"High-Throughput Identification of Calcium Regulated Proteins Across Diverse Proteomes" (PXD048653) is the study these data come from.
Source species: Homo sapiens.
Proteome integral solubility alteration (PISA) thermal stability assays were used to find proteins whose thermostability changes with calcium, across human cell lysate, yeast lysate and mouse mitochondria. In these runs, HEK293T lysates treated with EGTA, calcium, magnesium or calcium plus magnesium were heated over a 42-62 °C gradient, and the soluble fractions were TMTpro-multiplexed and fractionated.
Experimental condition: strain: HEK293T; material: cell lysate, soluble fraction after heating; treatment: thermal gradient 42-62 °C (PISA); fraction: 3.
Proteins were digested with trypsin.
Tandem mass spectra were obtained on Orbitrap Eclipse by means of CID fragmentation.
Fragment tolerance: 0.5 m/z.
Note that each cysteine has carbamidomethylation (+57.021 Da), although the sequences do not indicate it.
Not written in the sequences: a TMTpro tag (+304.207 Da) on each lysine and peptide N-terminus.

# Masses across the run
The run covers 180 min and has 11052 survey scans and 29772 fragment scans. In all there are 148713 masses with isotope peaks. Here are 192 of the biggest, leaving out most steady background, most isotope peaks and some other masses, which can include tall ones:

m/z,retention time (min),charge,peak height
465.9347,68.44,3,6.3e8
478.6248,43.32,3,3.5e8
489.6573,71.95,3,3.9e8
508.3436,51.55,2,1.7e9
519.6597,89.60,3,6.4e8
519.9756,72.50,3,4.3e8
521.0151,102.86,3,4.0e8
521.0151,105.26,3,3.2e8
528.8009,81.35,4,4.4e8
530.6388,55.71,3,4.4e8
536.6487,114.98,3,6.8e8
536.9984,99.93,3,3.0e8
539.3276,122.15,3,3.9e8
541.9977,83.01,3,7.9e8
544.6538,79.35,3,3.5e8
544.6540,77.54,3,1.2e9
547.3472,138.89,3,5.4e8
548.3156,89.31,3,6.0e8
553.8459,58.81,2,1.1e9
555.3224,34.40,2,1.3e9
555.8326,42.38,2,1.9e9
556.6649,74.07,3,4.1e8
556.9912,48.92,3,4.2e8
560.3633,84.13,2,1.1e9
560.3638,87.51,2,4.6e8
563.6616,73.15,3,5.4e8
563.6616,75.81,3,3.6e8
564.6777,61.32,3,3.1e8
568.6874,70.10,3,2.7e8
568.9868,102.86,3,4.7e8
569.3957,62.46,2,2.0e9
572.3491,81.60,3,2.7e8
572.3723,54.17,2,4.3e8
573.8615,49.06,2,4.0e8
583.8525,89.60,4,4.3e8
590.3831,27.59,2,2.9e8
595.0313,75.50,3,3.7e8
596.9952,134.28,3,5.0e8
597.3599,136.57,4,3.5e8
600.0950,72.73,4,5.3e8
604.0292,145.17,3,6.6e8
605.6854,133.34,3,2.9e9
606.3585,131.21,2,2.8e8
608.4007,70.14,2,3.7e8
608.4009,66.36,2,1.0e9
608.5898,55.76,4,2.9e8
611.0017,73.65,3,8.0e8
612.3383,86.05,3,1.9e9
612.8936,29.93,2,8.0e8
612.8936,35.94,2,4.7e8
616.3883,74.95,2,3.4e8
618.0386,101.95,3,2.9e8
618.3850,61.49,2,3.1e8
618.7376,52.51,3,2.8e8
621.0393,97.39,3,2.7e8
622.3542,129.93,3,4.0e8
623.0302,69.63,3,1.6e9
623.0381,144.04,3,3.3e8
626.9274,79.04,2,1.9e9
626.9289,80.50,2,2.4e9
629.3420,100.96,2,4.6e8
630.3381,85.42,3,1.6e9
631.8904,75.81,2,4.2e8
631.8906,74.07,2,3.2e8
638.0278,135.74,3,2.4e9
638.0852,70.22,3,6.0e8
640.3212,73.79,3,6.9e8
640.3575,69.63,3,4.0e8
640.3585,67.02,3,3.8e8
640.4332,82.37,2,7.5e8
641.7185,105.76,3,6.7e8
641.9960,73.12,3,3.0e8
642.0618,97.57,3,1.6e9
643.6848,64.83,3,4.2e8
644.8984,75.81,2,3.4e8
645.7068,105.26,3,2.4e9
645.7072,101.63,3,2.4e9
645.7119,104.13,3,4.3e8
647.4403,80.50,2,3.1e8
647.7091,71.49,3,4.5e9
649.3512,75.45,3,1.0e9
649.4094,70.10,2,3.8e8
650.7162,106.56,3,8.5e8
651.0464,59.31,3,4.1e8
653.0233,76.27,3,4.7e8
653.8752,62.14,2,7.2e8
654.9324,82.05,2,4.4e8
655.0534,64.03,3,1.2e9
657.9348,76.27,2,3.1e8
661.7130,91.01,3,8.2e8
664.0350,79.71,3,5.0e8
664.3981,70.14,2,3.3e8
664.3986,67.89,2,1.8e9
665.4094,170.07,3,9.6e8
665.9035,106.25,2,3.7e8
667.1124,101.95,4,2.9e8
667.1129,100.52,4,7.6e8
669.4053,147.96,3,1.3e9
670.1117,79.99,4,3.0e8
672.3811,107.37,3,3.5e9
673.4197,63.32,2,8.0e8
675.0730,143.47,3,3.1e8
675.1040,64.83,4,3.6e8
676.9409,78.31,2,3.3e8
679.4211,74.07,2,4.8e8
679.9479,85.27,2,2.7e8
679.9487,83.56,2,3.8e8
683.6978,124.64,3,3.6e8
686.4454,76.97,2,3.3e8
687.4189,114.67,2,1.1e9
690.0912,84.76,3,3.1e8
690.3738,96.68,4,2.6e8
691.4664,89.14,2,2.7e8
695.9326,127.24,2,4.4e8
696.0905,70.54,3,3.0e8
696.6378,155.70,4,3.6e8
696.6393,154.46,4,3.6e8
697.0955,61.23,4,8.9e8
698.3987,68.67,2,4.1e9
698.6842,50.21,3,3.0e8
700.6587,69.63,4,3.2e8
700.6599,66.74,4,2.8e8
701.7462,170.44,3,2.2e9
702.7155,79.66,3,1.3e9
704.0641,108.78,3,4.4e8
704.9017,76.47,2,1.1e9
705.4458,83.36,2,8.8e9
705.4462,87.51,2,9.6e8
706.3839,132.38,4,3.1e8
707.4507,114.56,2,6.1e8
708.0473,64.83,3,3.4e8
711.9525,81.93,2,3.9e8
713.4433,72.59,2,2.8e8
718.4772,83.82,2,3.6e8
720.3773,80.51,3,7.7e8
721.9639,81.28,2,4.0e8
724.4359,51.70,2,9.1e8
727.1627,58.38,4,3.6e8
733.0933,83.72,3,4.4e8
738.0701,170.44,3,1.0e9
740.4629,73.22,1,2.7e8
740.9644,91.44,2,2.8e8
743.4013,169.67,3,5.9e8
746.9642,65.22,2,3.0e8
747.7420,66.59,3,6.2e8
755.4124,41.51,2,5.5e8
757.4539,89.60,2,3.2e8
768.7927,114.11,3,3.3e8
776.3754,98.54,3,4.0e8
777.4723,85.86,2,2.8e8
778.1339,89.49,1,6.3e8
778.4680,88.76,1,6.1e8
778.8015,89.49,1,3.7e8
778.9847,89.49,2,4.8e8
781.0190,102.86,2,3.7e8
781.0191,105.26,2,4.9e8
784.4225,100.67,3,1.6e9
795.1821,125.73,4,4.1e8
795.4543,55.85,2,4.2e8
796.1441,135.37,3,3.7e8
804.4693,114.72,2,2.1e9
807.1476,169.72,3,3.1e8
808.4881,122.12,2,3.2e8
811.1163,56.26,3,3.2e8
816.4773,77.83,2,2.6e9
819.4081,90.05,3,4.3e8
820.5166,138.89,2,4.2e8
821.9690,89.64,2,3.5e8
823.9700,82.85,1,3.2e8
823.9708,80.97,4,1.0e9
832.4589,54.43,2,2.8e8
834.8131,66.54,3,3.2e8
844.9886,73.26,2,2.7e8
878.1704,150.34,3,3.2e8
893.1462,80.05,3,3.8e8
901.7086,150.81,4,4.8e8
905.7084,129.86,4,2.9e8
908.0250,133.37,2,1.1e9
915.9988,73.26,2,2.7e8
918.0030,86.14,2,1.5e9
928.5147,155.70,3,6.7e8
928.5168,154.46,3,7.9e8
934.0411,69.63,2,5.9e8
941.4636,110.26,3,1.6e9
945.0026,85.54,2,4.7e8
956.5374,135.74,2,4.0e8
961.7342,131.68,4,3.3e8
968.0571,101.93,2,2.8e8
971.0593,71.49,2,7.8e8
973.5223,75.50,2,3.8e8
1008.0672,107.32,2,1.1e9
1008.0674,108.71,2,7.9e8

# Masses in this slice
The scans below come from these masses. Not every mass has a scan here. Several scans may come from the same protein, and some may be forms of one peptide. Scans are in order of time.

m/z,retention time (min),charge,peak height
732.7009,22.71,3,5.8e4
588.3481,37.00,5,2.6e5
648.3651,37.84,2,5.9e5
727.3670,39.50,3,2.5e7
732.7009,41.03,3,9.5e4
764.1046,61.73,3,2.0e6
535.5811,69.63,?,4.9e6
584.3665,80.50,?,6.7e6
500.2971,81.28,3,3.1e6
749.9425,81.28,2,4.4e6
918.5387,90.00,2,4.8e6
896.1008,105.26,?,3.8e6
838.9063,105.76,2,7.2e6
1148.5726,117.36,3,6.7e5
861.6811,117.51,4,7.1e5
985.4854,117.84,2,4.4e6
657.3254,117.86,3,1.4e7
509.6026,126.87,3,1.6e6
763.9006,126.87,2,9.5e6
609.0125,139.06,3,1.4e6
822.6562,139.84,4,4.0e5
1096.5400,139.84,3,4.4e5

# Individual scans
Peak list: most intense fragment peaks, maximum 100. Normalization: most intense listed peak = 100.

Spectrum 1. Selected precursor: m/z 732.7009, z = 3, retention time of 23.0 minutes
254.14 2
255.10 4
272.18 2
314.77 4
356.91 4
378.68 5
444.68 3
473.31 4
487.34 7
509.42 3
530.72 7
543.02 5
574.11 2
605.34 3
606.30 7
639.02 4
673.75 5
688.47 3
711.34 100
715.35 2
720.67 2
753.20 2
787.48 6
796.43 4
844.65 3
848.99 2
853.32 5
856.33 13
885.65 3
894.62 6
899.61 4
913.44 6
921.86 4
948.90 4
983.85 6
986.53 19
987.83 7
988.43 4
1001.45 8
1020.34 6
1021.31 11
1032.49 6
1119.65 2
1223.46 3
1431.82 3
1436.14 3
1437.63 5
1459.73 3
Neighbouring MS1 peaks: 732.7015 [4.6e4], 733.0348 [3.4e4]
Annotation:
- b6 2+, 487.34
- b14 2+, 913.44
- b12 2+, 796.43
- b9 2+, 639.02
- y2-NH3, 255.10
- y11, 1223.46
- b5, 844.65
- b11-NH3, 1459.73
- y5, 605.34
- y2, 272.18
- y2-H2O, 254.14
Best candidate: RLAAQESSEAEDM[+15.9949]SVPR
ID confidence: 99%
Source protein: WASH complex subunit 2C (WASHC2C, Q9Y4E1)

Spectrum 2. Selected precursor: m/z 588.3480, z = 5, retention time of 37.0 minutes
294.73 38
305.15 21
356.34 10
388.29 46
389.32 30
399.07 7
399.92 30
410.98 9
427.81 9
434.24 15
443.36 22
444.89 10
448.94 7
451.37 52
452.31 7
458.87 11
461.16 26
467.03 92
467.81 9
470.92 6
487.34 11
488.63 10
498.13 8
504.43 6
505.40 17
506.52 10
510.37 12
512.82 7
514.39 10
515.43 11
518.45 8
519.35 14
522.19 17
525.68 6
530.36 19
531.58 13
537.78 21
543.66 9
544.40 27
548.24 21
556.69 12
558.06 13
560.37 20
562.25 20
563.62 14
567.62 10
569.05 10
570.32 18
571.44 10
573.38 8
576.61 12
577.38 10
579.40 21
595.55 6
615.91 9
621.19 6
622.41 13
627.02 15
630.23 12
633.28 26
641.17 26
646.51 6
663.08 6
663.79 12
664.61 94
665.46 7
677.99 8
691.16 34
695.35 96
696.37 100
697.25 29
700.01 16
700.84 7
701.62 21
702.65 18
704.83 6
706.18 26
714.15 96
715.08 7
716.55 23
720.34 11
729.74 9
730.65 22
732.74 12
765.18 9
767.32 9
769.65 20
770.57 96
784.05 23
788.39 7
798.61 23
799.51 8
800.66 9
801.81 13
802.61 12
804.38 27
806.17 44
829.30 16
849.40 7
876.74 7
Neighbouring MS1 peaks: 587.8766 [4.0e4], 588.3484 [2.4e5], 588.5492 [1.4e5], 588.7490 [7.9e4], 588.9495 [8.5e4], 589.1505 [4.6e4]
Annotation:
- b8 2+, 770.57
- b11 3+, 714.15
- y6 2+, 664.61
- y7 3+, 467.03
- y1, 451.37
- b9 2+, 806.17
- y2 2+, 294.73
- b7 2+, 706.18
- b3, 633.28
- y4, 798.61
- y3, 701.62
- b2, 505.40
- y9 2+, 829.30
- y7 2+, 700.01
- b4, 720.34
- y4 isotope, 799.51
- y1 isotope, 452.31
- b5, 849.40
Best candidate: EAQSEKEEAPKPLHK
ID confidence: 99%
Source protein: DNA topoisomerase 2-binding protein 1 (TOPBP1, Q92547)

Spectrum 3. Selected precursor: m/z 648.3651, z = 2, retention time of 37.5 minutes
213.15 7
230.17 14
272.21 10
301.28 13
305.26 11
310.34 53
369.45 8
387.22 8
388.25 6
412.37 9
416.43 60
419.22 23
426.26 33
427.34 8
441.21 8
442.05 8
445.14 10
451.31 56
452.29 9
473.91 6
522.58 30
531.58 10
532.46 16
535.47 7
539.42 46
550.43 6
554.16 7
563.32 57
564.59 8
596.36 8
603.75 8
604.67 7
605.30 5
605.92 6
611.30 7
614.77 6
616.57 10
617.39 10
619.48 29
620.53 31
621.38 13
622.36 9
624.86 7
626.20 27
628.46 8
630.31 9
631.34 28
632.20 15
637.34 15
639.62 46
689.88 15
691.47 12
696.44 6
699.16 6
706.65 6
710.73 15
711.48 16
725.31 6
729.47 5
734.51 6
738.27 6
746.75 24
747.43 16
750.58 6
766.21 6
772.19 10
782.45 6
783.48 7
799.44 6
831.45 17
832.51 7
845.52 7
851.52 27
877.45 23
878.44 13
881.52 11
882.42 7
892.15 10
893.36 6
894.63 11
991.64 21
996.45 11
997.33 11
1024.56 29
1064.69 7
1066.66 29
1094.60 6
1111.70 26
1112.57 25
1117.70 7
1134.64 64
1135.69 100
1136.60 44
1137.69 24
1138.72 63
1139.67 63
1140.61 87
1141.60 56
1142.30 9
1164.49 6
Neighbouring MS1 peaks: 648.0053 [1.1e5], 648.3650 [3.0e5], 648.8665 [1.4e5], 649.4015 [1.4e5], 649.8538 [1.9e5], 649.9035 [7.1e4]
Annotation: no ion series assigned
Best candidate: unidentified

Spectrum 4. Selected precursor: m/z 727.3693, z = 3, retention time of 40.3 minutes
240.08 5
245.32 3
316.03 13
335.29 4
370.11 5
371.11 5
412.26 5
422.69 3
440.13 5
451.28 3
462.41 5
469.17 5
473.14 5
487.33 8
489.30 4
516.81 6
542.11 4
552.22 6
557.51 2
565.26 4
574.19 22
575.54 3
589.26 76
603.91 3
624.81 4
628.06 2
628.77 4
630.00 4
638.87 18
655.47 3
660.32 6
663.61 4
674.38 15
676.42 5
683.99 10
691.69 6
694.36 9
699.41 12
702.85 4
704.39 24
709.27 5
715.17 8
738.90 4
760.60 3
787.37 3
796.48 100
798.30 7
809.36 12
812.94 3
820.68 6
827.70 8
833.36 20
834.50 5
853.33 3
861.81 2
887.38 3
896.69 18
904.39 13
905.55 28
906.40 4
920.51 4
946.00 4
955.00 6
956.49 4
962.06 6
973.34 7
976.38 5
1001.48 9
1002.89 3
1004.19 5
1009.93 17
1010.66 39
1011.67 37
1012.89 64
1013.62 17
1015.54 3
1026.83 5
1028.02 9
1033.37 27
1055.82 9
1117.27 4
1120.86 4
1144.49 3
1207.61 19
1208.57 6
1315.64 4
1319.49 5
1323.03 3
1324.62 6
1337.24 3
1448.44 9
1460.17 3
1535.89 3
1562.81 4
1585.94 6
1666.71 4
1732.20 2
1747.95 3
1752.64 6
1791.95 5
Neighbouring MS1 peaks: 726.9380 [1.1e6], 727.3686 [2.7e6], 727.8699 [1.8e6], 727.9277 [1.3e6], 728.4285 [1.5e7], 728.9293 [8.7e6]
Compared with scan 1, this peptide measures about 15.99 Da lighter. The peaks in common include scan 1's b9 2+ and b12 2+. Moved by the same mass, divided by the ion's charge: scan 1's b14 2+ to 905.55, y5 to 589.26, y11 to 1207.61.
Annotation:
- b12 2+, 796.48
- y5, 589.26
- b14 2+, 905.55
- y9, 1033.37
- y6, 704.39
- b2 or b8 2+, 574.19
- y7, 833.36
- y11, 1207.61
- b14-H2O 2+, 896.69
- b9 2+, 638.87
- b10 2+, 674.38
- y8, 904.39
- b4-NH3, 699.41
- b15 2+, 955.00
- y11 isotope, 1208.57
- y7 isotope, 834.50
- y3, 371.11
- b11 2+, 738.90
- b6-NH3, 956.49
Best candidate: RLAAQESSEAEDMSVPR
ID confidence: 99%
Source protein: WASH complex subunit 2C (WASHC2C, Q9Y4E1)

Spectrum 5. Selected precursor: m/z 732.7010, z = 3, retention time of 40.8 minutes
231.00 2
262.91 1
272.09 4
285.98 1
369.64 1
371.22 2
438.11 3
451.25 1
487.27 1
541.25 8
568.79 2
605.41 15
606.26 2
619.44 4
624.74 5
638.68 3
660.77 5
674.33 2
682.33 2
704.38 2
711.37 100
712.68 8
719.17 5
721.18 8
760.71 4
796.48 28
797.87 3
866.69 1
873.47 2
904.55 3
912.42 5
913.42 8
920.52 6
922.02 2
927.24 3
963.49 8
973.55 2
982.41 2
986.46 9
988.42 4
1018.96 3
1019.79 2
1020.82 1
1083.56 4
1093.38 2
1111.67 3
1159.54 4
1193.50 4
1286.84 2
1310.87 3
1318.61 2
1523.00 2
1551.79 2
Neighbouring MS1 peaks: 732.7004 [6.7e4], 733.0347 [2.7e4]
The same precursor as scan 1, but 18 min later. The peaks in common include scan 1's b12 2+, b14 2+, y2 and y5.
Annotation:
- b12 2+, 796.48
- y5, 605.41
- b14 2+, 913.42
- y8, 920.52
- y2, 272.09
- b14-H2O 2+, 904.55
- y5 isotope, 606.26
- b10 2+, 674.33
- y14, 1551.79
- b6, 973.55
Best candidate: RLAAQESSEAEDM[+15.9949]SVPR
ID confidence: 99%
Source protein: WASH complex subunit 2C (WASHC2C, Q9Y4E1)

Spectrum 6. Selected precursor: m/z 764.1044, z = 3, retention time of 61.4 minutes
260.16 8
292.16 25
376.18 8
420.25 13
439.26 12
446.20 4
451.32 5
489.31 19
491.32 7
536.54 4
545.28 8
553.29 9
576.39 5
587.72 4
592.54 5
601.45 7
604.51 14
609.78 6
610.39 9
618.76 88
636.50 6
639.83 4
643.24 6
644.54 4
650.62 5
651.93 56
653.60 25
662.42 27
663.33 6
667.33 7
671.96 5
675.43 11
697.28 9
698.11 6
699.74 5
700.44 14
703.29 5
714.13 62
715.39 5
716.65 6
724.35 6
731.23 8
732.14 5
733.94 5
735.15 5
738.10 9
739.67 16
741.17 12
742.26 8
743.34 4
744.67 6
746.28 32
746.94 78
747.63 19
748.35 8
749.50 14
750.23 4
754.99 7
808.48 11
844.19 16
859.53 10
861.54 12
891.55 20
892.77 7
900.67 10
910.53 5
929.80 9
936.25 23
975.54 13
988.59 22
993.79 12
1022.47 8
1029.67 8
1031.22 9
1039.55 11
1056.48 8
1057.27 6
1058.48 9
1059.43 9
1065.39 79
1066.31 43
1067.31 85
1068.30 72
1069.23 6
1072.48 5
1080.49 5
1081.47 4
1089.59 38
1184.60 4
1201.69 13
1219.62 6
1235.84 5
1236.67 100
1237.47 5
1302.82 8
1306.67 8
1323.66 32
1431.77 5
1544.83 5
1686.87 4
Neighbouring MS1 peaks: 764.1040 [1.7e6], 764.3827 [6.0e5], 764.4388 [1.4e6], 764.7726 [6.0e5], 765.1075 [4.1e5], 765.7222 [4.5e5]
Annotation:
- y9 2+, 651.93
- b8, 1089.59
- b5, 746.28
- y15 2+, 936.25
- b7, 988.59
- y5, 891.55
- y13 2+, 844.19
- b11 2+, 700.44
- b3, 604.51
- b1, 420.25
- y8, 1201.69
- b4, 675.43
- y12 2+, 808.48
- y14 2+, 900.67
- b6, 859.53
- b8 2+, 545.28
- y9, 1302.82
- y6-H2O, 1029.67
- y8 2+, 601.45
- b2, 491.32
- y10 2+, 716.65
- y11, 1544.83
- y1, 451.32
- a3, 576.39
- y10, 1431.77
- y13, 1686.87
Best candidate: DALAALETPGRPSQQK
ID confidence: 99%
Source protein: DNA topoisomerase 2-binding protein 1 (TOPBP1, Q92547)

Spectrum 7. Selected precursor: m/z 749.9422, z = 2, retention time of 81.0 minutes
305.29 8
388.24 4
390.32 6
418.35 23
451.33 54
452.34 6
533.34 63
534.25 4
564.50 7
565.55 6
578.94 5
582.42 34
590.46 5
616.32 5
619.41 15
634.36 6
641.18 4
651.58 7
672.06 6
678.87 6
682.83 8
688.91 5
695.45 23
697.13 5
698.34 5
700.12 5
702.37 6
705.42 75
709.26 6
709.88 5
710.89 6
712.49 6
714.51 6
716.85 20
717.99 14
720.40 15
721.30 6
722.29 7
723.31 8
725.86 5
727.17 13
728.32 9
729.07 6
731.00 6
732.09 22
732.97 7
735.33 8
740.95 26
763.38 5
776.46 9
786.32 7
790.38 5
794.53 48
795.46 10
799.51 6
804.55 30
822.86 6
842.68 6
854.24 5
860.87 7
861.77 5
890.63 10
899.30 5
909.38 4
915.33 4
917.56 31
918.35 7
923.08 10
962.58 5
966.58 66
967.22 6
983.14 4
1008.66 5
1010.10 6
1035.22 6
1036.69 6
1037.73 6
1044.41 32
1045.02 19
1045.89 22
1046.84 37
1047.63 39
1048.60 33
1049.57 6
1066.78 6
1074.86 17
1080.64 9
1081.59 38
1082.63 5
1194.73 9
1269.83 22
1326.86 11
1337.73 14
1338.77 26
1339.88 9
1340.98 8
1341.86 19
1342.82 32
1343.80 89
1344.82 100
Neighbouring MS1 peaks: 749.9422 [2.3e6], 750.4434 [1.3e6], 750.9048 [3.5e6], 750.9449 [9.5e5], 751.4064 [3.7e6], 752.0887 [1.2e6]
Annotation:
- b4, 705.42
- y6, 966.58
- b2, 533.34
- y1, 451.33
- y4, 794.53
- y7, 1081.59
- y2, 582.42
- b6, 917.56
- b5, 804.55
- parent-H2O 2+, 740.95
- y3, 695.45
- b1, 418.35
- y4 isotope, 795.46
- a5 or y4-H2O, 776.46
- a1, 390.32
- y1 isotope, 452.34
- y7 isotope, 1082.63
- b3, 590.46
- b2 isotope, 534.25
Best candidate: LDGDVLMK
ID confidence: 99%
Source protein: Protein LLP homolog (LLPH, Q9BRT6)

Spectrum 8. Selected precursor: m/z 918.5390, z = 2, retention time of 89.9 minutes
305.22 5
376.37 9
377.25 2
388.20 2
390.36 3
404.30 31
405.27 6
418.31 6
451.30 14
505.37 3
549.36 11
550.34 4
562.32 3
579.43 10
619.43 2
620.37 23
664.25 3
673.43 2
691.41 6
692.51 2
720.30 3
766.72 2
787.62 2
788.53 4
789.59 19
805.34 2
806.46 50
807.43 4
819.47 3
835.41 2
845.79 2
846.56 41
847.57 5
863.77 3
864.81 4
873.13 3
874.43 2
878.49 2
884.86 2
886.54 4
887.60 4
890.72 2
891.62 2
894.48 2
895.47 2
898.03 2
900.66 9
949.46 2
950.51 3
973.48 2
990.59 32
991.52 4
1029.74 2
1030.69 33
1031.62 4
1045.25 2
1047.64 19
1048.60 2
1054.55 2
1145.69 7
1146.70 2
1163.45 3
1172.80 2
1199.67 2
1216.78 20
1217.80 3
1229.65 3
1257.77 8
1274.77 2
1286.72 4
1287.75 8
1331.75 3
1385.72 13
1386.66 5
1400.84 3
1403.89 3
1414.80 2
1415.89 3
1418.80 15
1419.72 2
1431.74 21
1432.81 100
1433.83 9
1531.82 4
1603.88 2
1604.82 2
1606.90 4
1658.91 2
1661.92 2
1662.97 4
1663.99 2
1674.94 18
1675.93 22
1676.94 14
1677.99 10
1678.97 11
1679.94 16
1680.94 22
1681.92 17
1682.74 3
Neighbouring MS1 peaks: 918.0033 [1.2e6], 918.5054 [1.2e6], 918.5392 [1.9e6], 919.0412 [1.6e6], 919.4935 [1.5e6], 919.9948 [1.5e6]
Annotation:
- b5, 806.46
- y5, 846.56
- y7, 1030.69
- b7, 990.59
- b3, 620.37
- y9, 1216.78
- y4, 789.59
- b8, 1047.64
- y11, 1418.80
- y1, 451.30
- b11, 1385.72
- y2, 579.43
- y6-NH3, 900.66
- b10, 1257.77
- y8, 1145.69
- b1, 418.31
- b4, 691.41
- b11 isotope, 1386.66
- y5 isotope, 847.57
- b5 isotope, 807.43
- y7 isotope, 1031.62
- b7 isotope, 991.52
- b5-H2O, 788.53
- y2-NH3, 562.32
- y10, 1331.75
- y11-H2O, 1400.84
- b2, 505.37
- y9 isotope, 1217.80
- a1, 390.36
- a6, 891.62
- y9-NH3, 1199.67
- b4-H2O, 673.43
- b8 isotope, 1048.60
- y3, 692.51
- y11 isotope, 1419.72
- y8 isotope, 1146.70
Best candidate: LSDADLAGPLQK
ID confidence: 99%
Source protein: Condensin complex subunit 1 (NCAPD2, Q15021)

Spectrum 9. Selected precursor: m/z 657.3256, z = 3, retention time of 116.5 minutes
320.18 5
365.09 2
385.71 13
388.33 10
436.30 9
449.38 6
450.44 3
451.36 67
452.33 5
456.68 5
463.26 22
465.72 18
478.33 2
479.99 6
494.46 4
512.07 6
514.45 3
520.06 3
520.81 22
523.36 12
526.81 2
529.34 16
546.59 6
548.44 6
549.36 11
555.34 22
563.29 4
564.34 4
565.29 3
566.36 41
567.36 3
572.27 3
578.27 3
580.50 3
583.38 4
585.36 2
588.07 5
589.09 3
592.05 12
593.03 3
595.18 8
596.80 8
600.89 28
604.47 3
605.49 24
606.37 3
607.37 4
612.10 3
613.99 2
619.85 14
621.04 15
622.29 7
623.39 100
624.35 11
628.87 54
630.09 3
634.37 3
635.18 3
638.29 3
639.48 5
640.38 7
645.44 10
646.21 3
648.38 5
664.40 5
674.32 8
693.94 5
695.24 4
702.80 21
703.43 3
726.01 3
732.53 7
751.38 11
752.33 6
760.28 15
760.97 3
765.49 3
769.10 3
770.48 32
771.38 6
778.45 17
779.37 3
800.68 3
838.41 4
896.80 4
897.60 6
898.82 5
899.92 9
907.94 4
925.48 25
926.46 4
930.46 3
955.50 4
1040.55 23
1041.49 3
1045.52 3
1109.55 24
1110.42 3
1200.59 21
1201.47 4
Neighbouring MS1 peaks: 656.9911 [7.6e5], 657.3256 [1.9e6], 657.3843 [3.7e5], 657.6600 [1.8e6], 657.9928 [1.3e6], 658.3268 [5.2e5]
Annotation:
- y3, 623.39
- y1, 451.36
- y2, 566.36
- y4, 770.48
- b7 2+, 600.89
- b5, 925.48
- y3-H2O, 605.49
- b6, 1040.55
- b5 2+, 463.26
- b6 2+, 520.81
- b7, 1200.59
- b9 2+ or y9-NH3 2+, 702.80
- y5 2+, 465.72
- b4, 778.45
- b10 2+, 760.28
- y4 2+, 385.71
- y6 2+, 523.36
- b7-H2O 2+, 592.05
- b10-H2O 2+, 751.38
- b2, 549.36
- y3 isotope, 624.35
- b1, 436.30
- y7 2+, 596.80
- y4 isotope, 771.38
- y1 isotope, 452.33
- b3, 664.40
- b7 isotope, 1201.47
- b5 isotope, 926.46
- y5, 930.46
- y2 isotope, 567.36
- b4 isotope, 779.37
- y6, 1045.52
- b6 isotope, 1041.49
Best candidate: MLDNFDCFGDK
ID confidence: 99%
Source protein: Condensin complex subunit 1 (NCAPD2, Q15021)

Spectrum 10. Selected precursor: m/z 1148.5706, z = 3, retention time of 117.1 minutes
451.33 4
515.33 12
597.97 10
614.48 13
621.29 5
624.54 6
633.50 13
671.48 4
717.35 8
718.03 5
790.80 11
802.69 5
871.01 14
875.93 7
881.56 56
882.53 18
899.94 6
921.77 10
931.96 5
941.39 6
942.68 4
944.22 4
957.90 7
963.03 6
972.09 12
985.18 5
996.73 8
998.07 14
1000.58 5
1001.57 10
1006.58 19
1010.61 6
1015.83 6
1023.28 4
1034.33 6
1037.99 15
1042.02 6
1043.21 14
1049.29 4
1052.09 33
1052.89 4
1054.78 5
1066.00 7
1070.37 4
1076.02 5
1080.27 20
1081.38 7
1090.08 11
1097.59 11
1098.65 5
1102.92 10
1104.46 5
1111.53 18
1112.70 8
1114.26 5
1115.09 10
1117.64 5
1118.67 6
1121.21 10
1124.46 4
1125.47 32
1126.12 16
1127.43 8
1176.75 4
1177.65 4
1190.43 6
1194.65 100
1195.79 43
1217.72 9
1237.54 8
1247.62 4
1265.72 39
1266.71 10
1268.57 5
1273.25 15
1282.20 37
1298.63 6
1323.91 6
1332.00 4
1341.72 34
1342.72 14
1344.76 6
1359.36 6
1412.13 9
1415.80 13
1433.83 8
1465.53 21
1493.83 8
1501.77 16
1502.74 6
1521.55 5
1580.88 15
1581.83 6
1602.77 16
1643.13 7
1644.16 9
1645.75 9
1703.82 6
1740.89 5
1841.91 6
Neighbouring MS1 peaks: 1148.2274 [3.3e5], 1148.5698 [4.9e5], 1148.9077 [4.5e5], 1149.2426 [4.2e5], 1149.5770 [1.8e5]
Annotation:
- y12, 1194.65
- y9, 881.56
- y12 isotope, 1195.79
- b8, 1265.72
- b19 2+, 1282.20
- y13, 1341.72
- b15 2+, 1052.09
- b16 2+, 1125.47
- b23 2+, 1465.53
- y9 isotope, 882.53
- y14, 1501.77
- y15, 1602.77
- b11, 1580.88
- b19-H2O 2+, 1273.25
- b15-H2O 2+, 1043.21
- b12 2+, 871.01
- y13 isotope, 1342.72
- b10-H2O or b22 2+, 1415.80
- y6, 614.48
- b8 2+, 633.50
- y5, 515.33
- b14 2+, 972.09
- y20 2+, 1090.08
- y11, 1097.59
- b8 isotope, 1266.71
- y12 2+, 597.97
- b6, 1001.57
- b13 2+, 921.77
- b18 2+, 1217.72
- b10, 1433.83
- b24 2+, 1493.83
- b21 2+, 1359.36
- b9-H2O, 1344.76
- y10, 1010.61
- y14 isotope, 1502.74
- b13, 1841.91
- y16, 1703.82
- b11 isotope, 1581.83
- b14-H2O 2+, 963.03
- b12, 1740.89
- y11 isotope, 1098.65
- y12-H2O, 1176.75
- b8-H2O, 1247.62
Best candidate: RINPSETYPAFCTTCFPSEPGLVGPSVR
ID confidence: 99%
Source protein: Methionine--tRNA ligase, mitochondrial (MARS2, Q96GW9)

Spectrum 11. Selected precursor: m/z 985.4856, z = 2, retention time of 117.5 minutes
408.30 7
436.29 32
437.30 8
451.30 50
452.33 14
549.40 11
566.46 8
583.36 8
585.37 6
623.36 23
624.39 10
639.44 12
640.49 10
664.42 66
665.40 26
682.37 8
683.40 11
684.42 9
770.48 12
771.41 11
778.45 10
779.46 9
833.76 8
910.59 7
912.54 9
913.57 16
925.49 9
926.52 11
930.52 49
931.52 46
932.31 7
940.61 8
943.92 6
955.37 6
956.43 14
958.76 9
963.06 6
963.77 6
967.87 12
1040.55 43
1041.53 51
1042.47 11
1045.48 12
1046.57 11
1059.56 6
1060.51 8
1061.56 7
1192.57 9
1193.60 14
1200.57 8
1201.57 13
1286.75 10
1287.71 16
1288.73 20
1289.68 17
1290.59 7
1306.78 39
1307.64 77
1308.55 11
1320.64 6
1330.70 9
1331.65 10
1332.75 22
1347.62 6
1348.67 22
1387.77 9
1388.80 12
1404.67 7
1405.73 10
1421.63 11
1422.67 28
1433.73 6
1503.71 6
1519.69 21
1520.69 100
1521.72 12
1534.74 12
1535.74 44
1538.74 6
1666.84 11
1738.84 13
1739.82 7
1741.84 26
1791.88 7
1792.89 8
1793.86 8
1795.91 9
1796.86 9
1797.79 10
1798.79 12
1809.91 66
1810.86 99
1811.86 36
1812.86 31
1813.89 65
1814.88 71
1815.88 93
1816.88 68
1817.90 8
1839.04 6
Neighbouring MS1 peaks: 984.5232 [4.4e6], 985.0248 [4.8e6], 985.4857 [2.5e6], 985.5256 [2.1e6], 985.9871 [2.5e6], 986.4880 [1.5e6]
Same neutral mass as scan 9, at another charge. Shared peaks include scan 9's b6, b7, y1, y2, y3, y4, y5 and y6.
Annotation:
- b3, 664.42
- y1, 451.30
- y5, 930.52
- b6, 1040.55
- y8, 1306.78
- b1, 436.29
- b3 isotope, 665.40
- y3, 623.36
- b10, 1519.69
- y1 isotope, 452.33
- y6, 1045.48
- y4, 770.48
- y10, 1534.74
- y9, 1421.63
- b2, 549.40
- b4, 778.45
- y3 isotope, 624.39
- y7, 1192.57
- b5, 925.49
- b8-NH3, 1330.70
- y5-H2O, 912.54
- b1 isotope, 437.30
- b7, 1200.57
- y2, 566.46
- a1, 408.30
- b8, 1347.62
Best candidate: MLDNFDCFGDK
ID confidence: 99%
Source protein: Condensin complex subunit 1 (NCAPD2, Q15021)

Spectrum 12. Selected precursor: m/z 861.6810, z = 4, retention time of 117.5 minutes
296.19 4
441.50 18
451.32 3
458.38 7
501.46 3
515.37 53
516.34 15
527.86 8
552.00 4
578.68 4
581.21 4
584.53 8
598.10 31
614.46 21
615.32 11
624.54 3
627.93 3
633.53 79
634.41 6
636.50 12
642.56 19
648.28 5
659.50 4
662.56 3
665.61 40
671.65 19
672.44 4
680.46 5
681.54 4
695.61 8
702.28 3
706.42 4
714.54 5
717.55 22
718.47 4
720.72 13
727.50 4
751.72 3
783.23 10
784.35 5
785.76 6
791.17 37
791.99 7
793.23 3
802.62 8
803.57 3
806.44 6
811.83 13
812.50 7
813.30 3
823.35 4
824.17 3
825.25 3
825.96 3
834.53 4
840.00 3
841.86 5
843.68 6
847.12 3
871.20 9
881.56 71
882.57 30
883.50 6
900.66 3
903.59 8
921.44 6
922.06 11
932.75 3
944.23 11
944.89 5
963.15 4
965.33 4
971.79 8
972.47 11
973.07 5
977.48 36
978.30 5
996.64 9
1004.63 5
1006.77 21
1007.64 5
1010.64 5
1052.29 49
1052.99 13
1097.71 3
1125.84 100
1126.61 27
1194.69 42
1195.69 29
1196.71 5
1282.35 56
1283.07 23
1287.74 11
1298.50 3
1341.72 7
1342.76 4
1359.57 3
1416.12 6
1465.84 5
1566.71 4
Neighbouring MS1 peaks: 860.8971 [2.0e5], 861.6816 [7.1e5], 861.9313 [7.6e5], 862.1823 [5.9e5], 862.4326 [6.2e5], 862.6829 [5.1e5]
The same neutral mass as scan 10, at another charge and at about the same time. The peaks in common include scan 10's y5, y6, y9, y10, y11, y12, y12 2+ and y13.
Annotation:
- b16 2+, 1125.84
- b8 2+, 633.53
- y9, 881.56
- b19 2+, 1282.35
- y5, 515.37
- b15 2+, 1052.29
- y12, 1194.69
- b11 2+, 791.17
- y12 2+, 598.10
- y9 isotope, 882.57
- y12 isotope, 1195.69
- b10 2+, 717.55
- y6, 614.46
- y13 2+ or b3-NH3, 671.65
- y9 2+, 441.50
- y5 isotope, 516.34
- b14 2+, 972.47
- y6 isotope, 615.32
- b12 2+, 871.20
- y4, 458.38
- y13, 1341.72
- y10, 1010.64
- y7, 727.50
- y13 isotope, 1342.76
- y11, 1097.71
Best candidate: RINPSETYPAFCTTCFPSEPGLVGPSVR
ID confidence: 99%
Source protein: Methionine--tRNA ligase, mitochondrial (MARS2, Q96GW9)

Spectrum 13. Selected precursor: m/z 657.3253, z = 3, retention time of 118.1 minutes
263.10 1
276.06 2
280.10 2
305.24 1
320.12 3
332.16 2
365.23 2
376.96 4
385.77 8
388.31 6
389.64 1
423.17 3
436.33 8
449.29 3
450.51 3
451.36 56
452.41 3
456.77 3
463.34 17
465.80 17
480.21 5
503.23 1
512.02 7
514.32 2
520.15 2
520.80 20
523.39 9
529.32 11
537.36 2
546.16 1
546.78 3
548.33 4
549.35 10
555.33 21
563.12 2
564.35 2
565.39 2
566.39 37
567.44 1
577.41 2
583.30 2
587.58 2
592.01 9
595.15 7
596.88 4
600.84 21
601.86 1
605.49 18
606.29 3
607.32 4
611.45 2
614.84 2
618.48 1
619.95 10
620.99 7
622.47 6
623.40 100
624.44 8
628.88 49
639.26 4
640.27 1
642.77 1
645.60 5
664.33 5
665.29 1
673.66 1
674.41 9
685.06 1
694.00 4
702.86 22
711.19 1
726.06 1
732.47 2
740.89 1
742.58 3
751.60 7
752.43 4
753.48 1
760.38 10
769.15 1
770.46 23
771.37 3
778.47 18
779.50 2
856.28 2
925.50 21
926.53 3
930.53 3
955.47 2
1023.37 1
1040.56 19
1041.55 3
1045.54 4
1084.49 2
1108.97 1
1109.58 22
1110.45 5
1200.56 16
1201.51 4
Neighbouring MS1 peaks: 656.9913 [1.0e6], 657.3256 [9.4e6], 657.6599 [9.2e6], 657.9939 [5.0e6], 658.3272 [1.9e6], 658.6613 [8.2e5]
The same precursor as scan 9, but 2 min later. The peaks in common include that scan's y3, y4, y4 2+, y5, y5 2+, y6, y6 2+ and y7 2+.
Annotation:
- y3, 623.40
- y1, 451.36
- y2, 566.39
- y4, 770.46
- b5, 925.50
- b7 2+, 600.84
- b6 2+, 520.80
- b6, 1040.56
- b4, 778.47
- b5 2+, 463.34
- y5 2+, 465.80
- b7, 1200.56
- b2, 549.35
- b10 2+ or b4-H2O, 760.38
- y6 2+, 523.39
- b7-H2O 2+, 592.01
- b8 2+, 674.41
- y4 2+, 385.77
- b1, 436.33
- y3 isotope, 624.44
- b3, 664.33
- y7 2+, 596.88
- b7 isotope, 1201.51
- y6, 1045.54
- y2-H2O, 548.33
- y5, 930.53
- y4 isotope, 771.37
- b5 isotope, 926.53
- y1 isotope, 452.41
- b6 isotope, 1041.55
- b4 isotope, 779.50
- b3 isotope, 665.29
- y2 isotope, 567.44
Best candidate: MLDNFDCFGDK
ID confidence: 99%
Source protein: Condensin complex subunit 1 (NCAPD2, Q15021)

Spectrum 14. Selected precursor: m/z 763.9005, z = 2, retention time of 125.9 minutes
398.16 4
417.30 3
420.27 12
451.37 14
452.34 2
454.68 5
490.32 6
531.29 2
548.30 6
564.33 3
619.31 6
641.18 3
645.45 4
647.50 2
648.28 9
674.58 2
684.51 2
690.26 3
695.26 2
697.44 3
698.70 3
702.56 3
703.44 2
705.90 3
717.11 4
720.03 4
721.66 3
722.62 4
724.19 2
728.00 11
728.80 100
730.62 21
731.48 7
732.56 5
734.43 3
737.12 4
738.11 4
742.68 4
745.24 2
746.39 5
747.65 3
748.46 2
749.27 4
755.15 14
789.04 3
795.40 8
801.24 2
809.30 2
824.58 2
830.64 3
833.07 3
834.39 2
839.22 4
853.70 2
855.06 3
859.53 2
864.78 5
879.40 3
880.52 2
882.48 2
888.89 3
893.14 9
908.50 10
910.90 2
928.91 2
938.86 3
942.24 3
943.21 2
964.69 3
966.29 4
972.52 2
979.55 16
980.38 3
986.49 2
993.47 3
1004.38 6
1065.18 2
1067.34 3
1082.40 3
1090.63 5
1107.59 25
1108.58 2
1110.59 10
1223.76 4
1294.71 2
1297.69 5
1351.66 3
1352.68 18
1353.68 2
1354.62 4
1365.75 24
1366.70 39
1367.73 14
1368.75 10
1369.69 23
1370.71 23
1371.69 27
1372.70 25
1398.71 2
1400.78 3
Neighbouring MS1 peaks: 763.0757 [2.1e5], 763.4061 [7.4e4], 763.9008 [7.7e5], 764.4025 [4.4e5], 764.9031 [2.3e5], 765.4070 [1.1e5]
Annotation:
- y9, 1107.59
- b9, 1352.68
- b6, 979.55
- parent-H2O 2+, 755.15
- b1, 420.27
- b5, 908.50
- b7, 1110.59
- b3, 648.28
- b4, 795.40
- y4, 548.30
- y5, 619.31
- b8, 1223.76
- y8, 993.47
- b6 isotope, 980.38
- y7, 879.40
- y3, 417.30
- b9 isotope, 1353.68
- y4-NH3, 531.29
- y9 isotope, 1108.58
Best candidate: DNNFLAMLER
ID confidence: 99%
Source protein: Protein N-lysine methyltransferase METTL21A (METTL21A, Q8WXB1)

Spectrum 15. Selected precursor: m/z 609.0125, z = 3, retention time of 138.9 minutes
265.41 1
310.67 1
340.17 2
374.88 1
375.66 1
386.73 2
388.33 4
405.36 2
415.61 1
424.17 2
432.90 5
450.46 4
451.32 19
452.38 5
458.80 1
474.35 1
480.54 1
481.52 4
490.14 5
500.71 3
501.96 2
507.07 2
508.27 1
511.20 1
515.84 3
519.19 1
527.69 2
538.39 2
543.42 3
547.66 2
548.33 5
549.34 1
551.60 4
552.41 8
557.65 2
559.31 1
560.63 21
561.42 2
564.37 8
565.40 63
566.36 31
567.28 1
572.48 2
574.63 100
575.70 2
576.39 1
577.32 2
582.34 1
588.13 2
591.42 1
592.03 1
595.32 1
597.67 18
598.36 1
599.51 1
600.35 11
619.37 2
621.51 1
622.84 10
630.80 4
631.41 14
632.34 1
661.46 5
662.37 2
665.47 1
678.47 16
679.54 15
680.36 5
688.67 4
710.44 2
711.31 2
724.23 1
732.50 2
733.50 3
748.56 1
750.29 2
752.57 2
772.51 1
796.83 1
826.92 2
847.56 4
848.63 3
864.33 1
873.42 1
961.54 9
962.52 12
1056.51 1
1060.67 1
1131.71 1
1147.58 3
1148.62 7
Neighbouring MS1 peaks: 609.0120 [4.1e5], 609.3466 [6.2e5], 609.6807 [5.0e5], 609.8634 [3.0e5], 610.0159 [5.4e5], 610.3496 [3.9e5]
Annotation:
- b6 2+, 574.63
- y2, 565.40
- y2 isotope, 566.36
- y1, 451.32
- y3, 678.47
- b5, 961.54
- y2-NH3, 548.33
- y1 isotope, 452.38
- y3-NH3, 661.46
- y4 2+, 432.90
- b7 2+, 630.80
- b6, 1147.58
- y3-NH3 isotope, 662.37
- y6-H2O 2+, 538.39
- b3, 732.50
- y2-NH3 isotope, 549.34
Best candidate: WQLDNWLNK
ID confidence: 99%
Source protein: AF4/FMR2 family member 4 (AFF4, Q9UHB7)

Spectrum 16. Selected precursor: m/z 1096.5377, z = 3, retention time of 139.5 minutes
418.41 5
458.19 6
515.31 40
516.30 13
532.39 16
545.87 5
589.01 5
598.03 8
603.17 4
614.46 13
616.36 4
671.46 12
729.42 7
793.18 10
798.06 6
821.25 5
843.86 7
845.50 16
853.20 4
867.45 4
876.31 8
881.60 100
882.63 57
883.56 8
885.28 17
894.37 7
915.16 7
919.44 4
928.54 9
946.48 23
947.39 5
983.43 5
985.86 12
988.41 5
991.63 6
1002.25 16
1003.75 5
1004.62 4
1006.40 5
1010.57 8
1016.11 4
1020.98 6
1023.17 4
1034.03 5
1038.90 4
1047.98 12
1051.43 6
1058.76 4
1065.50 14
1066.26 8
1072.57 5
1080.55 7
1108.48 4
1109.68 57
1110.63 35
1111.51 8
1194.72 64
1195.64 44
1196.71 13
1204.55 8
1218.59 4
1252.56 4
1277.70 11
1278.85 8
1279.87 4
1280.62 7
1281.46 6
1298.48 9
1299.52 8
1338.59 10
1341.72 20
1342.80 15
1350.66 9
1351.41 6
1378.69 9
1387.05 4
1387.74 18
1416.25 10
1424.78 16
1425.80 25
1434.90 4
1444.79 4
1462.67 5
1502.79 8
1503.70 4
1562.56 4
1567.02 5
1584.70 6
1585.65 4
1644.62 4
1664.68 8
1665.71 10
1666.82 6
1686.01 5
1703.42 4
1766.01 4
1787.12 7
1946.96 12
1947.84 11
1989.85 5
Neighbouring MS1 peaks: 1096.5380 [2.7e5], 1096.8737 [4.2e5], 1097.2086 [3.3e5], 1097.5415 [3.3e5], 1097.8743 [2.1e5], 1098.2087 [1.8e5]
Relative to scan 10, the neutral mass is about 156.10 Da lighter. Recurring here: that scan's y5, y6, y9, y10, y12, y12 2+ and y13. Moved by the same mass, divided by the ion's charge: scan 10's b6 to 845.50 (b5 here), b8 to 1109.68 (b7 here), b10 to 1277.70 (b9 here), b11 to 1424.78 (b10 here), b19 2+ to 1204.55 (b18 2+ here).
Annotation:
- y9, 881.60
- y12, 1194.72
- b7, 1109.68
- y9 isotope, 882.63
- y12 isotope, 1195.64
- y5, 515.31
- b7 isotope, 1110.63
- b6, 946.48
- y13, 1341.72
- b10, 1424.78
- b2, 532.39
- b5, 845.50
- y13 isotope, 1342.80
- y5 isotope, 516.30
- y6, 614.46
- y13 2+, 671.46
- b15 2+, 1047.98
- b14, 1946.96
- b14 isotope, 1947.84
- b9, 1277.70
- y15-H2O 2+ or b11 2+, 793.18
- y25 2+, 1378.69
- b6-H2O, 928.54
- b18 2+, 1204.55
- y12 2+, 598.03
- y10, 1010.57
- b9 isotope, 1278.85
- y4, 458.19
- b6 isotope, 947.39
- b1, 418.41
- b19 2+, 1252.56
Best candidate: INPSETYPAFCTTCFPSEPGLVGPSVR
ID confidence: 99%
Source protein: Methionine--tRNA ligase, mitochondrial (MARS2, Q96GW9)

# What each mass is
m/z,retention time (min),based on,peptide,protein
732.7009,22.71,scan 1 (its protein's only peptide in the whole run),RLAAQESSEAEDM[+15.9949]SVPR,WASHC2C (rests on one peptide)
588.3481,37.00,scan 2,EAQSEKEEAPKPLHK,TOPBP1
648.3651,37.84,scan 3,unknown,-
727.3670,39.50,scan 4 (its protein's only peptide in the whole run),RLAAQESSEAEDMSVPR,WASHC2C (rests on one peptide)
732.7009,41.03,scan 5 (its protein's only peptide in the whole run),RLAAQESSEAEDM[+15.9949]SVPR,WASHC2C (rests on one peptide)
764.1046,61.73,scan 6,DALAALETPGRPSQQK,TOPBP1
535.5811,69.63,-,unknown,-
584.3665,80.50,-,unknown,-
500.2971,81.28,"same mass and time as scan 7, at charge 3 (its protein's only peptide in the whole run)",LDGDVLMK,LLPH (rests on one peptide)
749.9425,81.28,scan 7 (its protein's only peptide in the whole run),LDGDVLMK,LLPH (rests on one peptide)
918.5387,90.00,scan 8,LSDADLAGPLQK,NCAPD2
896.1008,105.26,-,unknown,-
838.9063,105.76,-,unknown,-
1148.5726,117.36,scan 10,RINPSETYPAFCTTCFPSEPGLVGPSVR,MARS2
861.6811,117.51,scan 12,RINPSETYPAFCTTCFPSEPGLVGPSVR,MARS2
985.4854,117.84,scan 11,MLDNFDCFGDK,NCAPD2
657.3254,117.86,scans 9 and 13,MLDNFDCFGDK,NCAPD2
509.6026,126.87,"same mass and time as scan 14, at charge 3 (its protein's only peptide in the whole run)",DNNFLAMLER,METTL21A (rests on one peptide)
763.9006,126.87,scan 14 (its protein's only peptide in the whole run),DNNFLAMLER,METTL21A (rests on one peptide)
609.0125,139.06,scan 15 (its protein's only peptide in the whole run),WQLDNWLNK,AFF4 (rests on one peptide)
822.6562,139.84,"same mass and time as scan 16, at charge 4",INPSETYPAFCTTCFPSEPGLVGPSVR,MARS2
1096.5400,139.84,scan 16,INPSETYPAFCTTCFPSEPGLVGPSVR,MARS2

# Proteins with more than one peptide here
- Scans 2 and 6: 2 peptides of DNA topoisomerase 2-binding protein 1 (TOPBP1, Q92547). These scans cover residues 841-856 and 893-907 of its 1522 residues.
- Scans 8, 9, 11 and 13: 2 peptides of Condensin complex subunit 1 (NCAPD2, Q15021). These scans cover residues 441-452 and 1243-1253 of its 1401 residues.
- Scans 10, 12 and 16: 2 peptides of Methionine--tRNA ligase, mitochondrial (MARS2, Q96GW9). These scans cover residues 414-441 of its 593 residues.